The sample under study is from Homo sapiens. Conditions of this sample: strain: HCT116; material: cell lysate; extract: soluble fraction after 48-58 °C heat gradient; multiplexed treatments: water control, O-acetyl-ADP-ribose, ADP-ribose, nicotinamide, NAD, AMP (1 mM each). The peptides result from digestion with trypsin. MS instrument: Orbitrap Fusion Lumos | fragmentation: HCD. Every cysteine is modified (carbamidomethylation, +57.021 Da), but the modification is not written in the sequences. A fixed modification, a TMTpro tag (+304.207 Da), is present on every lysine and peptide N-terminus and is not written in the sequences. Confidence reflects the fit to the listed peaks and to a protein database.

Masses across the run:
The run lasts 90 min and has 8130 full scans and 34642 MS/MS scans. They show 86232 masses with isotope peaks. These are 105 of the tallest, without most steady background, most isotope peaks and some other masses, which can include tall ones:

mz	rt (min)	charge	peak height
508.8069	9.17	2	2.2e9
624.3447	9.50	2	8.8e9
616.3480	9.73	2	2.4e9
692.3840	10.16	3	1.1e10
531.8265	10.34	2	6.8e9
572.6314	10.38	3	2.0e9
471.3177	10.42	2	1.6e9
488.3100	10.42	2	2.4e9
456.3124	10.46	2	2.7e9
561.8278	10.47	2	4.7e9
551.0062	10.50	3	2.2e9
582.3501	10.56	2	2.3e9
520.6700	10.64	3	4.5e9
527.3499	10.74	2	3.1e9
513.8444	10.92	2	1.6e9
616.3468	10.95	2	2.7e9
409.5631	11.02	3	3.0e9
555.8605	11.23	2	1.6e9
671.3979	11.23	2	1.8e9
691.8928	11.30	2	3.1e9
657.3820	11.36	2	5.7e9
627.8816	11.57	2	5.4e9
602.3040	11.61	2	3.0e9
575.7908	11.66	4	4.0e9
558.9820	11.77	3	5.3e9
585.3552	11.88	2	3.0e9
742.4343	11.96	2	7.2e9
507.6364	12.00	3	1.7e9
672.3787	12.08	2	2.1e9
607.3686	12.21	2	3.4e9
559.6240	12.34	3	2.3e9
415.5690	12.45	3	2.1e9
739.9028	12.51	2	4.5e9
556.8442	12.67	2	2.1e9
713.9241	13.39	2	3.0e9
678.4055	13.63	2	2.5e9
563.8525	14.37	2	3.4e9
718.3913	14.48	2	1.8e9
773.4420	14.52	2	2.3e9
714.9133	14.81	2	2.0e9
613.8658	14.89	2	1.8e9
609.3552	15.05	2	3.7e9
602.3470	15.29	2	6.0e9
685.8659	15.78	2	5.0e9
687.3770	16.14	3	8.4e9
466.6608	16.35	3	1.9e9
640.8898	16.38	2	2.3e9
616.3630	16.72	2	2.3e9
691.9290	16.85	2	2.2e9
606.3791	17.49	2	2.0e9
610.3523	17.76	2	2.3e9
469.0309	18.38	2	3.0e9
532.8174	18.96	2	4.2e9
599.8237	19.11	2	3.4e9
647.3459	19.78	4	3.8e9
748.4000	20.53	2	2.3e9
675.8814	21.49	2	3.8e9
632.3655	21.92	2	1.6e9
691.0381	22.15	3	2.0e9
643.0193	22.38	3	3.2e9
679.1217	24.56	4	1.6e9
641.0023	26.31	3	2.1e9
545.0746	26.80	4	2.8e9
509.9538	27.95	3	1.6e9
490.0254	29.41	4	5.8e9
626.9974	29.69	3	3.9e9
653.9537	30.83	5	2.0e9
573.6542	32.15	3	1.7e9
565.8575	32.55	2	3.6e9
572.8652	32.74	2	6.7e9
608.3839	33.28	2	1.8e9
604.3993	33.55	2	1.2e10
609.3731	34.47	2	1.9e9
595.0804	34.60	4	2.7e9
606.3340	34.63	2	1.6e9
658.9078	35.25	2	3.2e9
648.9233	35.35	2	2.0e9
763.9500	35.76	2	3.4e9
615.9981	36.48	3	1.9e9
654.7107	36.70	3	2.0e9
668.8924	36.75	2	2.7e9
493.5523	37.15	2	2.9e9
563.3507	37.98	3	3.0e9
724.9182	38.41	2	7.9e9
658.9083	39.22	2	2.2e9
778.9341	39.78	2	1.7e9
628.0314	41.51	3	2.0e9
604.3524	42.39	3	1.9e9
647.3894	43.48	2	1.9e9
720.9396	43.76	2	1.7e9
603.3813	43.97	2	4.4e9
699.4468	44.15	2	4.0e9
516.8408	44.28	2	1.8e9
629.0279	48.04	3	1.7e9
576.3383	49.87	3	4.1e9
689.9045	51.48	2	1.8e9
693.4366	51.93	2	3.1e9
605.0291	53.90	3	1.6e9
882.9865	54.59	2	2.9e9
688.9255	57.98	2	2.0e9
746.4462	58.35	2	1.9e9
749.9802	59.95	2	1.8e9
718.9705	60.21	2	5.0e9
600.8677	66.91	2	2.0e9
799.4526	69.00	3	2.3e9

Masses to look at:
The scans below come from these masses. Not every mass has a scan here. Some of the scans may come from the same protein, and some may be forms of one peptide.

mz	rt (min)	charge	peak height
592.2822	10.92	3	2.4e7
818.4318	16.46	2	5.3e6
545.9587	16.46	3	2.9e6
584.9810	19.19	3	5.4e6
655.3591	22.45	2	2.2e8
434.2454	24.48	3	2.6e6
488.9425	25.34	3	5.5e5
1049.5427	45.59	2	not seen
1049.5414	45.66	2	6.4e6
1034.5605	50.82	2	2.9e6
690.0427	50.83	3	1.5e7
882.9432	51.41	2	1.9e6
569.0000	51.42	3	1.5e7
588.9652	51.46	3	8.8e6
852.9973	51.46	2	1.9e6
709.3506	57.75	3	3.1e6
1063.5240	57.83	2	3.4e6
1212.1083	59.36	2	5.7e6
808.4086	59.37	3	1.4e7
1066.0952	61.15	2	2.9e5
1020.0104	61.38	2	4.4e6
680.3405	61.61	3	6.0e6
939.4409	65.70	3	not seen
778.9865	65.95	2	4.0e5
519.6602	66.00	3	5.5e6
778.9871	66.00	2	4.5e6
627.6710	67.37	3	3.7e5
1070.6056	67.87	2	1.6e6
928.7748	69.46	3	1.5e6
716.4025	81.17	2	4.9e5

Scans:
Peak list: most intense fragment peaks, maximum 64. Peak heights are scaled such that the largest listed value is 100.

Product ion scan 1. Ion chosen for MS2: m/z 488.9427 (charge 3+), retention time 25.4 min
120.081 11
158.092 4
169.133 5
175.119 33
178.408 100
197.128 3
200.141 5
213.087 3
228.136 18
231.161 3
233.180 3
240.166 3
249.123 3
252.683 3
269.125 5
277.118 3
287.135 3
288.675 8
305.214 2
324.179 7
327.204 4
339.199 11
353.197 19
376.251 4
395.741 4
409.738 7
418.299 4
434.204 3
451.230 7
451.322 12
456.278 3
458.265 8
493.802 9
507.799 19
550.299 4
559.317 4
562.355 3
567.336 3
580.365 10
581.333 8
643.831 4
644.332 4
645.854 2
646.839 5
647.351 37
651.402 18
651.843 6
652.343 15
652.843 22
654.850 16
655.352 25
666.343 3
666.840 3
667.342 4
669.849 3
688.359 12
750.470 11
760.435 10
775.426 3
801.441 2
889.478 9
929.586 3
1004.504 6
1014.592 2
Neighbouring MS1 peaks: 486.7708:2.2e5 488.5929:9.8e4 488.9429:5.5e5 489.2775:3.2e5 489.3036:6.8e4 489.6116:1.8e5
Explained peaks: 120.081: imm(F), 158.092: y1-NH3, 175.119: y1, 231.161: b1²⁺, 287.135: y2-NH3, 288.675: b2²⁺, 305.214: cleaved tag, 324.179: y5²⁺, 353.197: b3²⁺, 409.738: b4²⁺, 434.204: y3-NH3, 451.230: y3, 458.265: b5²⁺, 507.799: b6²⁺, 550.299: y4, 559.317: b2-NH3, 581.333: b7²⁺, 645.854: b8²⁺, 647.351: y5, 688.359: b3-NH3, 760.435: y6, 801.441: b4-NH3, 889.478: y7, 1004.504: y8, 1014.592: b6
Putative peptide: RDELPVFER (99%)

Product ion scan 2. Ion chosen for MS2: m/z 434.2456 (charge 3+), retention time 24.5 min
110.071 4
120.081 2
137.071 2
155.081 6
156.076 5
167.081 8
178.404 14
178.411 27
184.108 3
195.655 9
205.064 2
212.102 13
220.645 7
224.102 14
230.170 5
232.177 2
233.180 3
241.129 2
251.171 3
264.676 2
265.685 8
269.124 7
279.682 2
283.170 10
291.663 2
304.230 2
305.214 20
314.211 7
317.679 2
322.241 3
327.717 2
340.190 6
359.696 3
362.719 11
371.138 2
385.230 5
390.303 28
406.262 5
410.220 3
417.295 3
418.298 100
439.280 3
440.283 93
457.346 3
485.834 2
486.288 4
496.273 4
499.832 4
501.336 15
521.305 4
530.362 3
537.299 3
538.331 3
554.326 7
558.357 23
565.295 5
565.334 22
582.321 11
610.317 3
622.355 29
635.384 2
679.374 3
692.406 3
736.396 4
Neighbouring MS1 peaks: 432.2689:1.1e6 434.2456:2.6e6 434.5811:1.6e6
Explained peaks: 305.214: cleaved tag, 340.190: y5²⁺, 359.696: y6-H2O²⁺, 390.303: a1, 418.298: b1, 501.336: b2-CH4SO, 558.357: b3-CH4SO, 565.334: b2, 622.355: b3, 679.374: y5, 736.396: y6
Putative peptide: LM[+15.9949]GDYLLR (55%)

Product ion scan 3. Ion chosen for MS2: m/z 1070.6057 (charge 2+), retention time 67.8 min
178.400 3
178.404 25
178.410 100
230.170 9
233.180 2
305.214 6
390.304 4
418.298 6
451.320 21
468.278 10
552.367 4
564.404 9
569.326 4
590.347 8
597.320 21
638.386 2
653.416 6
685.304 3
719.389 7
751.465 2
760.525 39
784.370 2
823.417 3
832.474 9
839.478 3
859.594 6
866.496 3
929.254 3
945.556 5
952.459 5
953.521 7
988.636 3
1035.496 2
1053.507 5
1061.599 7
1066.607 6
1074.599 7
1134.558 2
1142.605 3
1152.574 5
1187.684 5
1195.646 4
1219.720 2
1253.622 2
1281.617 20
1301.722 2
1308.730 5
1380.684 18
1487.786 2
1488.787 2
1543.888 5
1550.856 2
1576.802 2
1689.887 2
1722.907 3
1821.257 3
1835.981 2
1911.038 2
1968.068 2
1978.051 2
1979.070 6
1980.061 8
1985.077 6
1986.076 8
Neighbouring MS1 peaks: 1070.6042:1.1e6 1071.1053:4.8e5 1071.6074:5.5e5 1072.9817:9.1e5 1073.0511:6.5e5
Explained peaks: 305.214: cleaved tag, 390.304: a1, 418.298: b1, 451.320: y1, 552.367: y2, 590.347: b3, 653.416: y3, 719.389: b4, 832.474: b5, 839.478: y5, 945.556: b6, 953.521: y6, 1061.599: precursor-H2O²⁺, 1066.607: y7, 1074.599: b7, 1187.684: b8, 1195.646: y8, 1301.722: b9, 1308.730: y9, 1487.786: b11, 1488.787: b11 M+1, 1550.856: y11, 1689.887: b13, 1722.907: y13
Putative peptide: IGDEILEINGETTK (99%)

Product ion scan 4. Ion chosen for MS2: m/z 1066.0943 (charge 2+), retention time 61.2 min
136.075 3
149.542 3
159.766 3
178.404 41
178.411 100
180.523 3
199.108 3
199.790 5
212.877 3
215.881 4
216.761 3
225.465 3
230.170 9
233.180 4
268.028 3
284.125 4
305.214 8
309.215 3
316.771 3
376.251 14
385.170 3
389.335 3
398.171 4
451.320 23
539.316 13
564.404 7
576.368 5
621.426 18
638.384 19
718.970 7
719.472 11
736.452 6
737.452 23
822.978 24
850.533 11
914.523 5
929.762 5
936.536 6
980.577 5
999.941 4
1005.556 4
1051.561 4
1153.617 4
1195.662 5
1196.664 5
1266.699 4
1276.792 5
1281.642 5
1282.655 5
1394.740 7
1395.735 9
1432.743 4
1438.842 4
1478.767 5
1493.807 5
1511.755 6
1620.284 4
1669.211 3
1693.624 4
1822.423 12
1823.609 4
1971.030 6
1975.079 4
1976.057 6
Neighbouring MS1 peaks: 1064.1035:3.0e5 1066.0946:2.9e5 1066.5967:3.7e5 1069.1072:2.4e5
Explained peaks: 136.075: imm(Y), 305.214: cleaved tag, 376.251: b1, 451.320: y1, 539.316: b2, 564.404: y2, 621.426: y3, 638.384: b3, 736.452: y4, 737.452: b4, 850.533: b5, 936.536: y6, 1051.561: y7, 1195.662: b8, 1196.664: b8 M+1, 1266.699: b9, 1281.642: y9, 1282.655: y9 M+1, 1394.740: y10, 1395.735: b10, 1493.807: y11
Putative peptide: AYVVIETDAEDGIK (99%)

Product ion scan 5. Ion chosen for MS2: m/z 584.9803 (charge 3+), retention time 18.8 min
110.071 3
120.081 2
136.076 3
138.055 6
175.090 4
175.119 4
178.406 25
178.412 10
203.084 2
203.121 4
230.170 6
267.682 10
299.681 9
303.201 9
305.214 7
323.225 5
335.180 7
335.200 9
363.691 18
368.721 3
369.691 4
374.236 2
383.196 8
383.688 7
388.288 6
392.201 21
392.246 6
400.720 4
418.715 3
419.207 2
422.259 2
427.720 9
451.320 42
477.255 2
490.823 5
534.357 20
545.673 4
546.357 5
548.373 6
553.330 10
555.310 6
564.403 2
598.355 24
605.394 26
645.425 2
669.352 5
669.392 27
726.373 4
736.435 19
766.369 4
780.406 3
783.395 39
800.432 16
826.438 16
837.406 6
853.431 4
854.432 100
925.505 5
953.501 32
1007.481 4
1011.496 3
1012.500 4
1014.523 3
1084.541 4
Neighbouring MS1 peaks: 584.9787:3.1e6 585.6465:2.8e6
Explained peaks: 136.076: imm(Y), 175.090: MA-CO internal, 203.084: MA internal, 267.682: y2-CH4SO²⁺, 299.681: y2²⁺, 303.201: y3-CH4SO²⁺, 305.214: cleaved tag, 335.200: y3²⁺, 368.721: y4-CH4SO²⁺, 392.246: b1, 400.720: y4²⁺, 451.320: y1, 477.255: y6-NH3²⁺, 534.357: y2-CH4SO, 555.310: b2, 598.355: y2, 605.394: y3-CH4SO, 669.352: b3, 669.392: y3, 726.373: b4, 736.435: y4-CH4SO, 766.369: b5-NH3, 783.395: b5, 800.432: y4, 826.438: a6, 837.406: b6-NH3, 854.432: b6, 925.505: a7, 953.501: b7, 1084.541: b8
Putative peptide: SYNGGAVMAM[+15.9949]K (99%)

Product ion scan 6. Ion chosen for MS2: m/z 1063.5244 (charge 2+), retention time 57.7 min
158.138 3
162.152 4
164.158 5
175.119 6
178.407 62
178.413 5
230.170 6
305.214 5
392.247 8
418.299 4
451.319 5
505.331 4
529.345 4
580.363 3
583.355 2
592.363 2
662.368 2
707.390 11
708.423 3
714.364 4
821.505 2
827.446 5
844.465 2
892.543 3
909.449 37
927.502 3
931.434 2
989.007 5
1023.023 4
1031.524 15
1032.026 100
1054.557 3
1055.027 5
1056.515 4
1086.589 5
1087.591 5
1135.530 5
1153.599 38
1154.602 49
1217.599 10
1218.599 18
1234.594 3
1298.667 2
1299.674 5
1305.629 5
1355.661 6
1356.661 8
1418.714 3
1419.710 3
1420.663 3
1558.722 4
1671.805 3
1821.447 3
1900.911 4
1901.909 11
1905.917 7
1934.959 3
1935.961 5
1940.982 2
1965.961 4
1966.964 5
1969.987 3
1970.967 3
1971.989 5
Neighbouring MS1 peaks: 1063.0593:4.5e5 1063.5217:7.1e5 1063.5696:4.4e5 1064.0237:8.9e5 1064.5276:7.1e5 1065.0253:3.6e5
Explained peaks: 175.119: y1, 305.214: cleaved tag, 392.247: b1, 505.331: b2, 529.345: y4, 592.363: b3, 707.390: b4, 827.446: y6-NH3, 844.465: y6, 909.449: b6, 927.502: y7-CH4SO, 1031.524: precursor-CH4SO²⁺, 1153.599: y9-CH4SO, 1154.602: y9-CH4SO M+1, 1217.599: y9, 1355.661: y11-CH4SO, 1356.661: y11-CH4SO M+1
Putative peptide: SLSDSDPEM[+15.9949]WELLQR (99%)

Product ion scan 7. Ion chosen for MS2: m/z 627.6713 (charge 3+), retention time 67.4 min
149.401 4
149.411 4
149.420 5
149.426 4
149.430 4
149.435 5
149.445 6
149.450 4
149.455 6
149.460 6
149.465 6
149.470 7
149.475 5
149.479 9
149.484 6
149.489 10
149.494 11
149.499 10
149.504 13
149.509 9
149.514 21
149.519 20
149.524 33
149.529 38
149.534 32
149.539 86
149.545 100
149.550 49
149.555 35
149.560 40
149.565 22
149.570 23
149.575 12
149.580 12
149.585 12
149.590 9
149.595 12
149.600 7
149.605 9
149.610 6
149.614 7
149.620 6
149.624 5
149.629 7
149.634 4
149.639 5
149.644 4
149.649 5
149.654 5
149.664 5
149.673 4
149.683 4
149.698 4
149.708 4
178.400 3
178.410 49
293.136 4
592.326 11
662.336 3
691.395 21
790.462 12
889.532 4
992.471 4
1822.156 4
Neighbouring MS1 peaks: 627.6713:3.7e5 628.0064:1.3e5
Explained peaks: 293.136: y2, 592.326: b3, 662.336: y6, 691.395: b4, 790.462: b5, 889.532: b6, 992.471: y9
Putative peptide: GTEVVVCAVNALAHH (40%)

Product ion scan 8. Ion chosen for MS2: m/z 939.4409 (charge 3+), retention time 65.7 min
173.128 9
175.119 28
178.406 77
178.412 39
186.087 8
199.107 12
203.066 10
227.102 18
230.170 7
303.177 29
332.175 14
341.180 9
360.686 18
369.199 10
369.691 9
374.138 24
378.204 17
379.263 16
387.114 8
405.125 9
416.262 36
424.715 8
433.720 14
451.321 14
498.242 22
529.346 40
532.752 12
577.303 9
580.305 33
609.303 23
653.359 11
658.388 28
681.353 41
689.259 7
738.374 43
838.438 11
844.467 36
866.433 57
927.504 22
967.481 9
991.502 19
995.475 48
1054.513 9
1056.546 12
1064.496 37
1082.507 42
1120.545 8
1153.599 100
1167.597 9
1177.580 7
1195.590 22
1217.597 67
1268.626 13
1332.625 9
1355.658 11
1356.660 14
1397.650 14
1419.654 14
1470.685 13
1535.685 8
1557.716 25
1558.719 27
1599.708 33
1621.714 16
Compared with scan 6, this peptide measures about 690.27 Da heavier. Recurring here: that scan's y1, y4, y6 and y9. Shifted by that mass: scan 6's b1 to 1082.507 (b7 here), b2 to 1195.590 (b8 here), b4 to 1397.650 (b10 here), b6 to 1599.708 (b12 here).
Explained peaks: 175.119: y1, 186.087: GQ internal, 199.107: PE-CO internal, 203.066: SD internal, 227.102: PE internal, 303.177: y2, 374.138: PEM[+15.9949] internal, 405.125: SDSD internal, 416.262: y3, 529.346: y4, 577.303: y9-CH4SO²⁺, 580.305: b2, 609.303: y9²⁺, 653.359: a3, 658.388: y5, 681.353: b3, 689.259: PEM[+15.9949]WE internal, 738.374: b4, 838.438: a5, 844.467: y6, 866.433: b5, 927.504: y7-CH4SO, 967.481: a6, 991.502: y7, 995.475: b6, 1054.513: a7, 1056.546: y8-CH4SO, 1064.496: b7-H2O, 1082.507: b7, 1120.545: y8, 1153.599: y9-CH4SO, 1167.597: a8, 1177.580: b8-H2O, 1195.590: b8, 1217.597: y9, 1268.626: y10-CH4SO, 1332.625: y10, 1355.658: y11-CH4SO, 1356.660: y11-CH4SO M+1, 1397.650: b10, 1419.654: y11, 1470.685: y12-CH4SO, 1557.716: y13-CH4SO, 1558.719: y13-CH4SO M+1, 1599.708: b12, 1621.714: y13
Putative peptide: GW[+31.9898]TGQESLSDSDPEM[+15.9949]WELLQR (85%)

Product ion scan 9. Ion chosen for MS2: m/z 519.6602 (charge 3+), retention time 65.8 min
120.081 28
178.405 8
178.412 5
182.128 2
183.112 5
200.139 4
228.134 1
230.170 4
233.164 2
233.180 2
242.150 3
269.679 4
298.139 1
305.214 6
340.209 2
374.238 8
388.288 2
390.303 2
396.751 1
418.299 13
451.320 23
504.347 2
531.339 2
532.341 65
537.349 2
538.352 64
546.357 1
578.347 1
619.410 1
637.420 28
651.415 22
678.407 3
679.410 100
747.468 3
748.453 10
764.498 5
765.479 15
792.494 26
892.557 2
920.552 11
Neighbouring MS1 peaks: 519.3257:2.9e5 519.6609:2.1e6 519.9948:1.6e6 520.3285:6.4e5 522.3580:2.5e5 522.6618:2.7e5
Explained peaks: 120.081: imm(F), 200.139: QV-CO internal, 228.134: QV internal, 242.150: IQ internal, 269.679: y2²⁺, 305.214: cleaved tag, 374.238: y4-H2O²⁺, 390.303: a1, 418.299: b1, 451.320: y1, 504.347: a2, 532.341: b2, 538.352: y2, 619.410: y3-H2O, 637.420: y3, 651.415: a3, 679.410: b3, 747.468: y4-H2O, 748.453: y4-NH3, 764.498: a4, 765.479: y4, 792.494: b4, 892.557: a5, 920.552: b5
Putative peptide: LNFIQVSK (99%)

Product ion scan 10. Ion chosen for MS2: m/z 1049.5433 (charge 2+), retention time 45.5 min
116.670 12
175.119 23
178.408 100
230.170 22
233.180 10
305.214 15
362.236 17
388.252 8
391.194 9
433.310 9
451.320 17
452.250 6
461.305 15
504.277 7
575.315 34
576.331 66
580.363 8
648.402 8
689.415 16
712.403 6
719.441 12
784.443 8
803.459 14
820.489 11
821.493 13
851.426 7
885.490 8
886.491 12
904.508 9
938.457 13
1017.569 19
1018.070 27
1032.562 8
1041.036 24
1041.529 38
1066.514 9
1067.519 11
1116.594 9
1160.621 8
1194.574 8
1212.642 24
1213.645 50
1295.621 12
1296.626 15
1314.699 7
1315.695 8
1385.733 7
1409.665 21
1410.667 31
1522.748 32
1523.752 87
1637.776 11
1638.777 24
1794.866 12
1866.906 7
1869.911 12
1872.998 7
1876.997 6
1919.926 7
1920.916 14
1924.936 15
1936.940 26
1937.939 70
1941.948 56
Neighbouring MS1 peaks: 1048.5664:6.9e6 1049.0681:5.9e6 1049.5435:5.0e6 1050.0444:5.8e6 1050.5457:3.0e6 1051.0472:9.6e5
Explained peaks: 175.119: y1, 305.214: cleaved tag, 362.236: b1, 391.194: y3, 433.310: a2, 461.305: b2, 504.277: y4, 575.315: y5, 576.331: b3, 689.415: b4, 803.459: b5, 851.426: y7, 886.491: b6-H2O, 904.508: b6, 938.457: y8, 1032.562: b7, 1041.036: precursor-NH3²⁺, 1041.529: precursor-NH3²⁺ M+1, 1066.514: y9, 1067.519: y9 M+1, 1160.621: b8, 1194.574: y10, 1295.621: y11, 1296.626: y11 M+1, 1409.665: y12, 1410.667: y12 M+1, 1522.748: y13, 1523.752: b11, 1637.776: y14
Putative peptide: GVDINTQQSFEALSER (99%)

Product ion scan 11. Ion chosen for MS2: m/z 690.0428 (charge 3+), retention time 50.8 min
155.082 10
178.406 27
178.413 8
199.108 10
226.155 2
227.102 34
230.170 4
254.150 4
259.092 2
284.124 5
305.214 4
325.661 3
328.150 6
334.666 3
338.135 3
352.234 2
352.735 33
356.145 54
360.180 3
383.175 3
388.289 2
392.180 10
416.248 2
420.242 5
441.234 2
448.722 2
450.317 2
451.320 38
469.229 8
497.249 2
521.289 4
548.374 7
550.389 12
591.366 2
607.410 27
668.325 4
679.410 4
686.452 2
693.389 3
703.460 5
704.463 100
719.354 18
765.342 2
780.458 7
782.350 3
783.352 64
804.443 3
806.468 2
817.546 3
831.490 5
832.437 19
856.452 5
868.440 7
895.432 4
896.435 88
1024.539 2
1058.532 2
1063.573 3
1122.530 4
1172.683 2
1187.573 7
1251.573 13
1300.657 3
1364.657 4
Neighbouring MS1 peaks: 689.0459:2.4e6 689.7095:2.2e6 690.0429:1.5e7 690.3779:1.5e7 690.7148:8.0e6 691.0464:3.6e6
Explained peaks: 155.082: PG internal, 199.108: PE-CO internal, 227.102: PE internal, 254.150: PGV internal, 259.092: EE internal, 305.214: cleaved tag, 338.135: PEE-H2O internal, 352.735: y4²⁺, 356.145: PEE internal, 420.242: b1, 451.320: y1, 469.229: LPEE internal, 521.289: b2, 550.389: y2, 607.410: y3, 668.325: b3, 686.452: y4-H2O, 704.463: y4, 719.354: b4-CH4SO, 765.342: b4-H2O, 783.352: b4, 817.546: y5, 832.437: b5-CH4SO, 868.440: a5, 896.435: b5, 1058.532: b7-CH4SO, 1122.530: b7, 1172.683: y8, 1187.573: b8-CH4SO, 1251.573: b8, 1300.657: b9-CH4SO, 1364.657: b9
Putative peptide: DTM[+15.9949]DLPEELPGVK (99%)

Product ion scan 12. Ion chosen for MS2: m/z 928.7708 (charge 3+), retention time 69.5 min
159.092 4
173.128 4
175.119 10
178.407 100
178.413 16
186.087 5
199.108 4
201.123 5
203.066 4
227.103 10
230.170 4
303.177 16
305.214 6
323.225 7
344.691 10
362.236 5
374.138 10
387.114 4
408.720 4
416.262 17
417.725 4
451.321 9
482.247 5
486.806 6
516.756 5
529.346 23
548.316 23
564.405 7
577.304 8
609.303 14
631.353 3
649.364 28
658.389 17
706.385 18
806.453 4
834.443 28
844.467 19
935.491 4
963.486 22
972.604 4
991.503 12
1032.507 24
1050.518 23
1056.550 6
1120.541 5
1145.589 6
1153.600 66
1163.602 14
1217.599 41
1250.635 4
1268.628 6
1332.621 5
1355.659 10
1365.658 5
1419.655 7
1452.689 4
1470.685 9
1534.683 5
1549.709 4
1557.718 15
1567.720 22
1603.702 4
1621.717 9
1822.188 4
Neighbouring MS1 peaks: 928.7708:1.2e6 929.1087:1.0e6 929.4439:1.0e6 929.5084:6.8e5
Against scan 8, the neutral mass is about 32.01 Da lighter. Shared peaks include scan 8's y6, y7, y8, y9, y9²⁺, y10, y11 and y13. Moved by the same mass: scan 8's b6 to 963.486, b7 to 1050.518, b8 to 1163.602, b10 to 1365.658, b12 to 1567.720.
Explained peaks: 159.092: imm(W), 173.128: SL-CO internal, 175.119: y1, 186.087: GQ internal, 199.108: PE-CO internal, 201.123: SL internal, 203.066: SD internal, 227.103: PE internal, 303.177: y2, 305.214: cleaved tag, 362.236: b1, 374.138: PEM[+15.9949] internal, 416.262: y3, 529.346: y4, 548.316: b2, 577.304: y9-CH4SO²⁺, 609.303: y9²⁺, 631.353: b3-H2O, 649.364: b3, 658.389: y5, 706.385: b4, 806.453: a5, 834.443: b5, 844.467: y6, 935.491: a6, 963.486: b6, 991.503: y7, 1032.507: b7-H2O, 1050.518: b7, 1056.550: y8-CH4SO, 1120.541: y8, 1145.589: b8-H2O, 1153.600: y9-CH4SO, 1163.602: b8, 1217.599: y9, 1250.635: b9, 1268.628: y10-CH4SO, 1332.621: y10, 1355.659: y11-CH4SO, 1365.658: b10, 1419.655: y11, 1452.689: b11, 1470.685: y12-CH4SO, 1534.683: y12, 1549.709: b12-H2O, 1557.718: y13-CH4SO, 1567.720: b12, 1603.702: y13-H2O, 1621.717: y13
Putative peptide: GWTGQESLSDSDPEM[+15.9949]WELLQR (90%)

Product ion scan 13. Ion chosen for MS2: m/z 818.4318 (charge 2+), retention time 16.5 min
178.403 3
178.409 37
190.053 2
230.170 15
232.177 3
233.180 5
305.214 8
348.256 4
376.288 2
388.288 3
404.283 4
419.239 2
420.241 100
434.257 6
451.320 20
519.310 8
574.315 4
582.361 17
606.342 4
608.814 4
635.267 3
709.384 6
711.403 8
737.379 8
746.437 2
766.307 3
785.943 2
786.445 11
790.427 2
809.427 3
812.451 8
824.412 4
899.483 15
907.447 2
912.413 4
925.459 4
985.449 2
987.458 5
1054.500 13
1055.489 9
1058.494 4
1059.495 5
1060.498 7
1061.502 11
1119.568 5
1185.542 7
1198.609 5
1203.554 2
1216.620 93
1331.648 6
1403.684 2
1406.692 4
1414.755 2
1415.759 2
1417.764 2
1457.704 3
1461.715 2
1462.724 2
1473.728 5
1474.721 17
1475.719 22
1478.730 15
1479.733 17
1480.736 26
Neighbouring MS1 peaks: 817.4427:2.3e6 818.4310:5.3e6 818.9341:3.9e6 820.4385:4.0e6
Explained peaks: 305.214: cleaved tag, 420.241: b1, 451.320: y1, 574.315: b3, 582.361: y2, 608.814: y8²⁺, 635.267: PGYSTE internal, 709.384: a4, 711.403: y3, 737.379: b4, 809.427: precursor-H2O²⁺, 812.451: y4, 824.412: b5, 899.483: y5, 907.447: b6-H2O, 925.459: b6, 1054.500: b7, 1119.568: y7, 1185.542: b8, 1198.609: y8-H2O, 1216.620: y8
Putative peptide: DPGYSTEMK (99%)

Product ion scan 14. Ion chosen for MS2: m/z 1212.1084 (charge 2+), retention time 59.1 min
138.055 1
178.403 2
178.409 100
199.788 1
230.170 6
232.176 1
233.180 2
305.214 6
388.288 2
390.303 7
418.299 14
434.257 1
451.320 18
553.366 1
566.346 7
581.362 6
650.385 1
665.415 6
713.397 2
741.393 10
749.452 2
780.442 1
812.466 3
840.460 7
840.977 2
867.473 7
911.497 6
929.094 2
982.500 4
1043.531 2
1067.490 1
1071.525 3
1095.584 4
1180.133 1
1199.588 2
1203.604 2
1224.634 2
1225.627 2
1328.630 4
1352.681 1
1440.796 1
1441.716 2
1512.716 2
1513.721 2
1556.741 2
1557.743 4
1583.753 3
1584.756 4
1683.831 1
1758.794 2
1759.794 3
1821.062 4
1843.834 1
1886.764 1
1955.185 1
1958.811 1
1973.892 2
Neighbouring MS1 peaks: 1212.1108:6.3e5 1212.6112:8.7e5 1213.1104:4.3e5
Explained peaks: 305.214: cleaved tag, 390.303: a1, 418.299: b1, 451.320: y1, 553.366: a2, 566.346: y2, 581.362: b2, 665.415: y3, 713.397: a3, 741.393: b3, 780.442: y4, 812.466: a4, 840.460: b4, 867.473: y5, 911.497: b5, 982.500: y6, 1043.531: a6, 1071.525: b6, 1095.584: y7, 1199.588: b7, 1203.604: precursor-NH3²⁺, 1224.634: y8, 1328.630: b8, 1352.681: y9, 1441.716: b9, 1512.716: y10, 1513.721: y10 M+1, 1556.741: b10, 1583.753: y11, 1584.756: y11 M+1, 1758.794: b12, 1759.794: b12 M+1
Putative peptide: IYCVACQELDSDVDK (99%)

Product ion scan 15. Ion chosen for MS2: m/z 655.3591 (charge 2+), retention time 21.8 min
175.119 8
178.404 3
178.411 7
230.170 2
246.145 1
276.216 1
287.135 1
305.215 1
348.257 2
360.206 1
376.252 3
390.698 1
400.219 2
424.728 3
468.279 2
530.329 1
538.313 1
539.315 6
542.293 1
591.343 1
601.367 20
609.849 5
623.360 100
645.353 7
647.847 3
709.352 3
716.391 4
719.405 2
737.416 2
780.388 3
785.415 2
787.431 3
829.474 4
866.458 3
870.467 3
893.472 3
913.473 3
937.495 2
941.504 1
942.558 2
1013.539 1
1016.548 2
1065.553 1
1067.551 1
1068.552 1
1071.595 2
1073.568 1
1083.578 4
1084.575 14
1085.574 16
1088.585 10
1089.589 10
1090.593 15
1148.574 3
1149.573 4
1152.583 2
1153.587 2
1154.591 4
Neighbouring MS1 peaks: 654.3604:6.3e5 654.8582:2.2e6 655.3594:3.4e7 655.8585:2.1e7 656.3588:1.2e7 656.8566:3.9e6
Explained peaks: 175.119: y1, 287.135: y2-NH3, 305.215: cleaved tag, 348.257: a1, 376.252: b1, 400.219: y3-NH3, 530.329: y4, 601.367: y5, 623.360: precursor-CH4SO²⁺, 645.353: b4-CH4SO, 709.352: b4, 716.391: y6, 780.388: b5, 787.431: y7, 829.474: b6-CH4SO, 870.467: y8-CH4SO, 893.472: b6, 942.558: b7-CH4SO, 1071.595: b8-CH4SO
Putative peptide: AM[+15.9949]ADALLER (99%)

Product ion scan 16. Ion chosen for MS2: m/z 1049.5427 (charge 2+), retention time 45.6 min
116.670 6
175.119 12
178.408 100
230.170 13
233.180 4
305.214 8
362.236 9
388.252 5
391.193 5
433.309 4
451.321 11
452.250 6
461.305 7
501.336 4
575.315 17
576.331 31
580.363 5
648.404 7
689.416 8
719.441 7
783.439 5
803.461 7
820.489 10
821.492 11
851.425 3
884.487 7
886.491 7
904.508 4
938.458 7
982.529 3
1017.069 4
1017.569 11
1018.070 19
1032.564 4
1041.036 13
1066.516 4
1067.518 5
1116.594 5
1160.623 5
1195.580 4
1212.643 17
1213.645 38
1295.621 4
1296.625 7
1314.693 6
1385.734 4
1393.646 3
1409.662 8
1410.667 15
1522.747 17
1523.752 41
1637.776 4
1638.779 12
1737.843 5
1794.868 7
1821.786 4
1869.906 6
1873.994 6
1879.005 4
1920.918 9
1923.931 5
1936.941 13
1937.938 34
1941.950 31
The same precursor as scan 10 and at about the same time. The peaks in common include scan 10's y5, y7, y8, y9, y11, y12, y13 and y14.
Explained peaks: 175.119: y1, 305.214: cleaved tag, 362.236: b1, 391.193: y3, 433.309: a2, 461.305: b2, 575.315: y5, 576.331: b3, 689.416: b4, 803.461: b5, 851.425: y7, 886.491: b6-H2O, 904.508: b6, 938.458: y8, 1032.564: b7, 1041.036: precursor-NH3²⁺, 1066.516: y9, 1160.623: b8, 1295.621: y11, 1409.662: y12, 1522.747: y13, 1523.752: b11, 1637.776: y14
Putative peptide: GVDINTQQSFEALSER (99%)

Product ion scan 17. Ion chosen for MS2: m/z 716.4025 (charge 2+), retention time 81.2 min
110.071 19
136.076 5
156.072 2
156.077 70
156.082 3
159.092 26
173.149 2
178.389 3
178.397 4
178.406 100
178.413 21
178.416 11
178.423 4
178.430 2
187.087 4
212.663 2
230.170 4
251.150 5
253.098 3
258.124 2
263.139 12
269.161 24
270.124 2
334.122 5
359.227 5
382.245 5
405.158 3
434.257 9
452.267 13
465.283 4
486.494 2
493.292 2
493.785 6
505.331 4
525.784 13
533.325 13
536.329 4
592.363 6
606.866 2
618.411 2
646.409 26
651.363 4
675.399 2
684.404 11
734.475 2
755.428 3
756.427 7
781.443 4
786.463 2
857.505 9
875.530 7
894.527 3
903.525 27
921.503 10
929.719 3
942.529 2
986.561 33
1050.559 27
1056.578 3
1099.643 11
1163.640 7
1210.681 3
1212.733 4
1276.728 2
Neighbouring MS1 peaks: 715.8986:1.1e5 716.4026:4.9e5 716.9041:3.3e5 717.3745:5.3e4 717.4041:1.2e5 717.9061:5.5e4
Explained peaks: 110.071: imm(H), 156.077: y1, 159.092: imm(W), 251.150: y2-H2O, 258.124: AW internal, 269.161: y2, 334.122: WM[+15.9949] internal, 382.245: y3, 405.158: AWM[+15.9949] internal, 434.257: b1, 465.283: y4-CH4SO, 505.331: a2, 533.325: b2, 618.411: a3, 646.409: b3, 651.363: y5-CH4SO, 684.404: precursor-CH4SO²⁺, 875.530: a5, 903.525: b5, 986.561: b6-CH4SO, 1050.559: b6, 1099.643: b7-CH4SO, 1163.640: b7, 1212.733: b8-CH4SO, 1276.728: b8
Putative peptide: EVLAWM[+15.9949]ILH (99%)

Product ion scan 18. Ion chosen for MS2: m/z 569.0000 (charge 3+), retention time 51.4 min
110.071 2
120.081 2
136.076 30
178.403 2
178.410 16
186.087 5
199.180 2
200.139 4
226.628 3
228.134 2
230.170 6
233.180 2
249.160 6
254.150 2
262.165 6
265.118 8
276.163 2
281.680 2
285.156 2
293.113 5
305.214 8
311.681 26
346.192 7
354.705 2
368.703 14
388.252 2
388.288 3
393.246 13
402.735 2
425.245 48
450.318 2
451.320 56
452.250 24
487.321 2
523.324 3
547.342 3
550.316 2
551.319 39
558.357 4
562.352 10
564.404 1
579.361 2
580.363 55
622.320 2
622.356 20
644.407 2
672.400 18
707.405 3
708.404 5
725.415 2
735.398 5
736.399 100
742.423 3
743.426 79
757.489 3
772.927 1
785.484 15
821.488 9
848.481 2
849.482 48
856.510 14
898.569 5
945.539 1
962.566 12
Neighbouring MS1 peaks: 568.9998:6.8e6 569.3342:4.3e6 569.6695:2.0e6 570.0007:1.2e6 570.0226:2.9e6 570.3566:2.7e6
Explained peaks: 136.076: imm(Y), 186.087: AN internal, 200.139: NL-CO internal, 228.134: NL internal, 265.118: YE-CO internal, 281.680: y2-H2O²⁺, 285.156: VAN internal, 293.113: YE internal, 305.214: cleaved tag, 451.320: y1, 452.250: b1, 487.321: b2-CH4SO, 523.324: a2, 551.319: b2, 558.357: b3-CH4SO, 562.352: y2-H2O, 580.363: y2, 622.356: b3, 672.400: b4-CH4SO, 708.404: a4, 725.415: y3-H2O, 736.399: b4, 743.426: y3, 785.484: b5-CH4SO, 821.488: a5, 849.482: b5, 856.510: y4, 898.569: b6-CH4SO, 945.539: b6-NH3, 962.566: b6
Putative peptide: M[+15.9949]VANLLYEK (99%)

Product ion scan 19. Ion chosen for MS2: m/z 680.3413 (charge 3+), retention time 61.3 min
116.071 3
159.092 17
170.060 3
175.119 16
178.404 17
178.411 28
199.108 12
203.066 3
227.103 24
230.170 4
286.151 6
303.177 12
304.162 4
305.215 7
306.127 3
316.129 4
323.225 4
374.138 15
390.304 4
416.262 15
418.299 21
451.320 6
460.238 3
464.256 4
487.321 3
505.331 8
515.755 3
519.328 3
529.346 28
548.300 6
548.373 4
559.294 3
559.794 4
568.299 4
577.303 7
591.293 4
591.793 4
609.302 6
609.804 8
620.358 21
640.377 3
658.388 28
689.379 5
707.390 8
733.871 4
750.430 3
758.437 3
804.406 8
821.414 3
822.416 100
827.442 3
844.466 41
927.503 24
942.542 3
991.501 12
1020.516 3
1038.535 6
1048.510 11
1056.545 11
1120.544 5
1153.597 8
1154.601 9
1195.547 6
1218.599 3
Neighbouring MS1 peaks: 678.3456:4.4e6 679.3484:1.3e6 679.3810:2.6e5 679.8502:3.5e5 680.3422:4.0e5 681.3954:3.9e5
Relative to scan 6, the neutral mass is about 87.03 Da lighter. Recurring here: scan 6's y1, y4 and y6. Shifted by that mass: that scan's b2 to 418.299 (b1 here), b3 to 505.331 (b2 here), b4 to 620.358 (b3 here), b6 to 822.416 (b5 here).
Explained peaks: 159.092: imm(W), 175.119: y1, 199.108: PE-CO internal, 203.066: SD internal, 227.103: PE internal, 286.151: y2-NH3, 303.177: y2, 305.215: cleaved tag, 316.129: WE internal, 374.138: PEM[+15.9949] internal, 390.304: a1, 416.262: y3, 418.299: b1, 487.321: b2-H2O, 505.331: b2, 529.346: y4, 577.303: y9-CH4SO²⁺, 609.302: y9²⁺, 609.804: y9²⁺ M+1, 620.358: b3, 640.377: y5-H2O, 658.388: y5, 689.379: b4-H2O, 707.390: b4, 804.406: b5-H2O, 822.416: b5, 827.442: y6-NH3, 844.466: y6, 927.503: y7-CH4SO, 991.501: y7, 1020.516: a7, 1048.510: b7, 1056.545: y8-CH4SO, 1120.544: y8, 1153.597: y9-CH4SO, 1154.601: y9-CH4SO M+1, 1195.547: b8
Putative peptide: LSDSDPEM[+15.9949]WELLQR (99%)

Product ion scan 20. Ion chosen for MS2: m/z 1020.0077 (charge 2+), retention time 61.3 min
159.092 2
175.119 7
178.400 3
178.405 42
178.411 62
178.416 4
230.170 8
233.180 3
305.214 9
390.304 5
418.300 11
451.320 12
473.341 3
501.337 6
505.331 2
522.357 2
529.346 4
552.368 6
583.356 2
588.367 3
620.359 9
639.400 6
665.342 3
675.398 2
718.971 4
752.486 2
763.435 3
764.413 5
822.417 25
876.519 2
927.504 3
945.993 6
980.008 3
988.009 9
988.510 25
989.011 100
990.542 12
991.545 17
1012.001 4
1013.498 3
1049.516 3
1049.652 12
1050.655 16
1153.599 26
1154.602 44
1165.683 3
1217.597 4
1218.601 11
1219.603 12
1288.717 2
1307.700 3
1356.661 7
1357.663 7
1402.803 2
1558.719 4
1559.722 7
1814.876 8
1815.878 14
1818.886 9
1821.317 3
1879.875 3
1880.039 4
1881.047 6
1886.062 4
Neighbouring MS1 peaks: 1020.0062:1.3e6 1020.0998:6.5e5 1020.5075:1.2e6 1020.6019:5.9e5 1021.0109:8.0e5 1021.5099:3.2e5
Same neutral mass as scan 19, at another charge and at about the same time. Shared peaks include that scan's b1, b2, b3, b5, y1 and y4.
Explained peaks: 159.092: imm(W), 175.119: y1, 305.214: cleaved tag, 390.304: a1, 418.300: b1, 505.331: b2, 529.346: y4, 620.359: b3, 822.417: b5, 927.504: y7-CH4SO, 988.009: precursor-CH4SO²⁺, 1153.599: y9-CH4SO, 1217.597: y9
Putative peptide: LSDSDPEM[+15.9949]WELLQR (55%)

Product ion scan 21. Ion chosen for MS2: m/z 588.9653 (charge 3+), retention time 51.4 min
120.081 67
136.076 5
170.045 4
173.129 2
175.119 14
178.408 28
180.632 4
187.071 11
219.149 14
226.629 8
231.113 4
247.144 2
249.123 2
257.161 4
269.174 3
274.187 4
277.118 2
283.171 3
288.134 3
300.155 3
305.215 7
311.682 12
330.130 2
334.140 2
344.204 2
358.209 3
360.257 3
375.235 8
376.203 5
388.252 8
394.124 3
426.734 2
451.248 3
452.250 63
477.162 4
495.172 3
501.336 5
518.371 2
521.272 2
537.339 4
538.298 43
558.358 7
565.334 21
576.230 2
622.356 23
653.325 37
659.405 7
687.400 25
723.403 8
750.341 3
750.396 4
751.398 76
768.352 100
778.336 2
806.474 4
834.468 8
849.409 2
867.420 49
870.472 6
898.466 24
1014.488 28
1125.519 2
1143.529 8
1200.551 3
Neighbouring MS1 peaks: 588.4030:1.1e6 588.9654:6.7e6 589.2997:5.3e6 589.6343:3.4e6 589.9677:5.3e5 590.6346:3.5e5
Explained peaks: 120.081: imm(F), 136.076: imm(Y), 175.119: y1, 187.071: GE internal, 219.149: FV-CO internal, 247.144: FV internal, 249.123: EF-CO internal, 257.161: y2-NH3, 274.187: y2, 277.118: EF internal, 300.155: LGE internal, 305.215: cleaved tag, 330.130: VDD internal, 334.140: GEF internal, 358.209: y3-NH3, 375.235: y3, 394.124: DDY internal, 452.250: b1, 495.172: DDYT internal, 501.336: b2-CH4SO, 521.272: y4-NH3, 537.339: a2, 538.298: y4, 558.358: b3-CH4SO, 565.334: b2, 622.356: b3, 653.325: y5, 687.400: b4-CH4SO, 723.403: a4, 750.341: y6-H2O, 751.398: b4, 768.352: y6, 834.468: b5-CH4SO, 849.409: y7-H2O, 867.420: y7, 870.472: a5, 898.466: b5, 1014.488: y8, 1125.519: y9-H2O, 1143.529: y9, 1200.551: y10
Putative peptide: M[+15.9949]LGEFVDDYTVR (99%)

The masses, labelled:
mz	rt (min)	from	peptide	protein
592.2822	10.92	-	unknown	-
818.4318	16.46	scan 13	DPGYSTEMK	ENOSF1
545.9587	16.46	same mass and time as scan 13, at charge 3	DPGYSTEMK	ENOSF1
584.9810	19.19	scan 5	SYNGGAVMAM[+15.9949]K	PSMB3
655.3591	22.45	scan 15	AM[+15.9949]ADALLER	SHMT2
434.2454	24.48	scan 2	LM[+15.9949]GDYLLR (uncertain)	ZNRD2, if the peptide is right
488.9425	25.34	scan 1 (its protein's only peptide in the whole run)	RDELPVFER	PUSL1 (rests on one peptide)
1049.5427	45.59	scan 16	GVDINTQQSFEALSER	PSMD14
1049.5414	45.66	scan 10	GVDINTQQSFEALSER	PSMD14
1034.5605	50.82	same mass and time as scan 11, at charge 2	DTM[+15.9949]DLPEELPGVK	MMUT
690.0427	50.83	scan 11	DTM[+15.9949]DLPEELPGVK	MMUT
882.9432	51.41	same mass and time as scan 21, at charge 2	M[+15.9949]LGEFVDDYTVR	PSMD14
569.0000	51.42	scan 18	M[+15.9949]VANLLYEK	PSMB3
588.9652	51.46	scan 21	M[+15.9949]LGEFVDDYTVR	PSMD14
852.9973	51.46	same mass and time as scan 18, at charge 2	M[+15.9949]VANLLYEK	PSMB3
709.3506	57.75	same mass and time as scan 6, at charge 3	SLSDSDPEM[+15.9949]WELLQR	SHMT2
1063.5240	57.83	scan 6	SLSDSDPEM[+15.9949]WELLQR	SHMT2
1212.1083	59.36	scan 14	IYCVACQELDSDVDK	ZNRD2
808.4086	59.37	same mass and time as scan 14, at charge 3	IYCVACQELDSDVDK	ZNRD2
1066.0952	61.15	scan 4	AYVVIETDAEDGIK	ENOSF1
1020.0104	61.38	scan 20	LSDSDPEM[+15.9949]WELLQR (uncertain)	SHMT2, if the peptide is right
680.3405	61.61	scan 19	LSDSDPEM[+15.9949]WELLQR	SHMT2
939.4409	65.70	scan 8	GW[+31.9898]TGQESLSDSDPEM[+15.9949]WELLQR	SHMT2
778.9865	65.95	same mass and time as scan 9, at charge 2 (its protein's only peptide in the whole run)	LNFIQVSK	INTS9 (rests on one peptide)
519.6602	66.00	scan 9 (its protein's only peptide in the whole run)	LNFIQVSK	INTS9 (rests on one peptide)
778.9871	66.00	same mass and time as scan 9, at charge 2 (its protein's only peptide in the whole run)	LNFIQVSK	INTS9 (rests on one peptide)
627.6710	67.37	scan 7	GTEVVVCAVNALAHH (only a guess)	ENOSF1, if the peptide is right
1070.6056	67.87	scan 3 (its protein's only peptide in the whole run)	IGDEILEINGETTK	MAGI1 (rests on one peptide)
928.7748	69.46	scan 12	GWTGQESLSDSDPEM[+15.9949]WELLQR	SHMT2
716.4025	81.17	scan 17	EVLAWM[+15.9949]ILH	FOCAD

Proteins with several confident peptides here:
- Scans 4 and 13: 2 peptides of Mitochondrial enolase superfamily member 1 (ENOSF1, Q7L5Y1). These scans cover residues 37-50 and 411-419 of its 443 residues. Scan 7 may belong here too.
- Scans 5 and 18: 2 peptides of Proteasome subunit beta type-3 (PSMB3, P49720). These scans cover residues 5-15 and 90-98 of its 205 residues.
- Scans 6, 8, 12, 15 and 19: 4 peptides of Serine hydroxymethyltransferase, mitochondrial (SHMT2, P34897). These scans cover residues 42-62 and 360-368 of its 504 residues. Scan 20 may belong here too.
- Scans 10, 16 and 21: 2 peptides of 26S proteasome non-ATPase regulatory subunit 14 (PSMD14, O00487). These scans cover residues 57-68 and 124-139 of its 310 residues.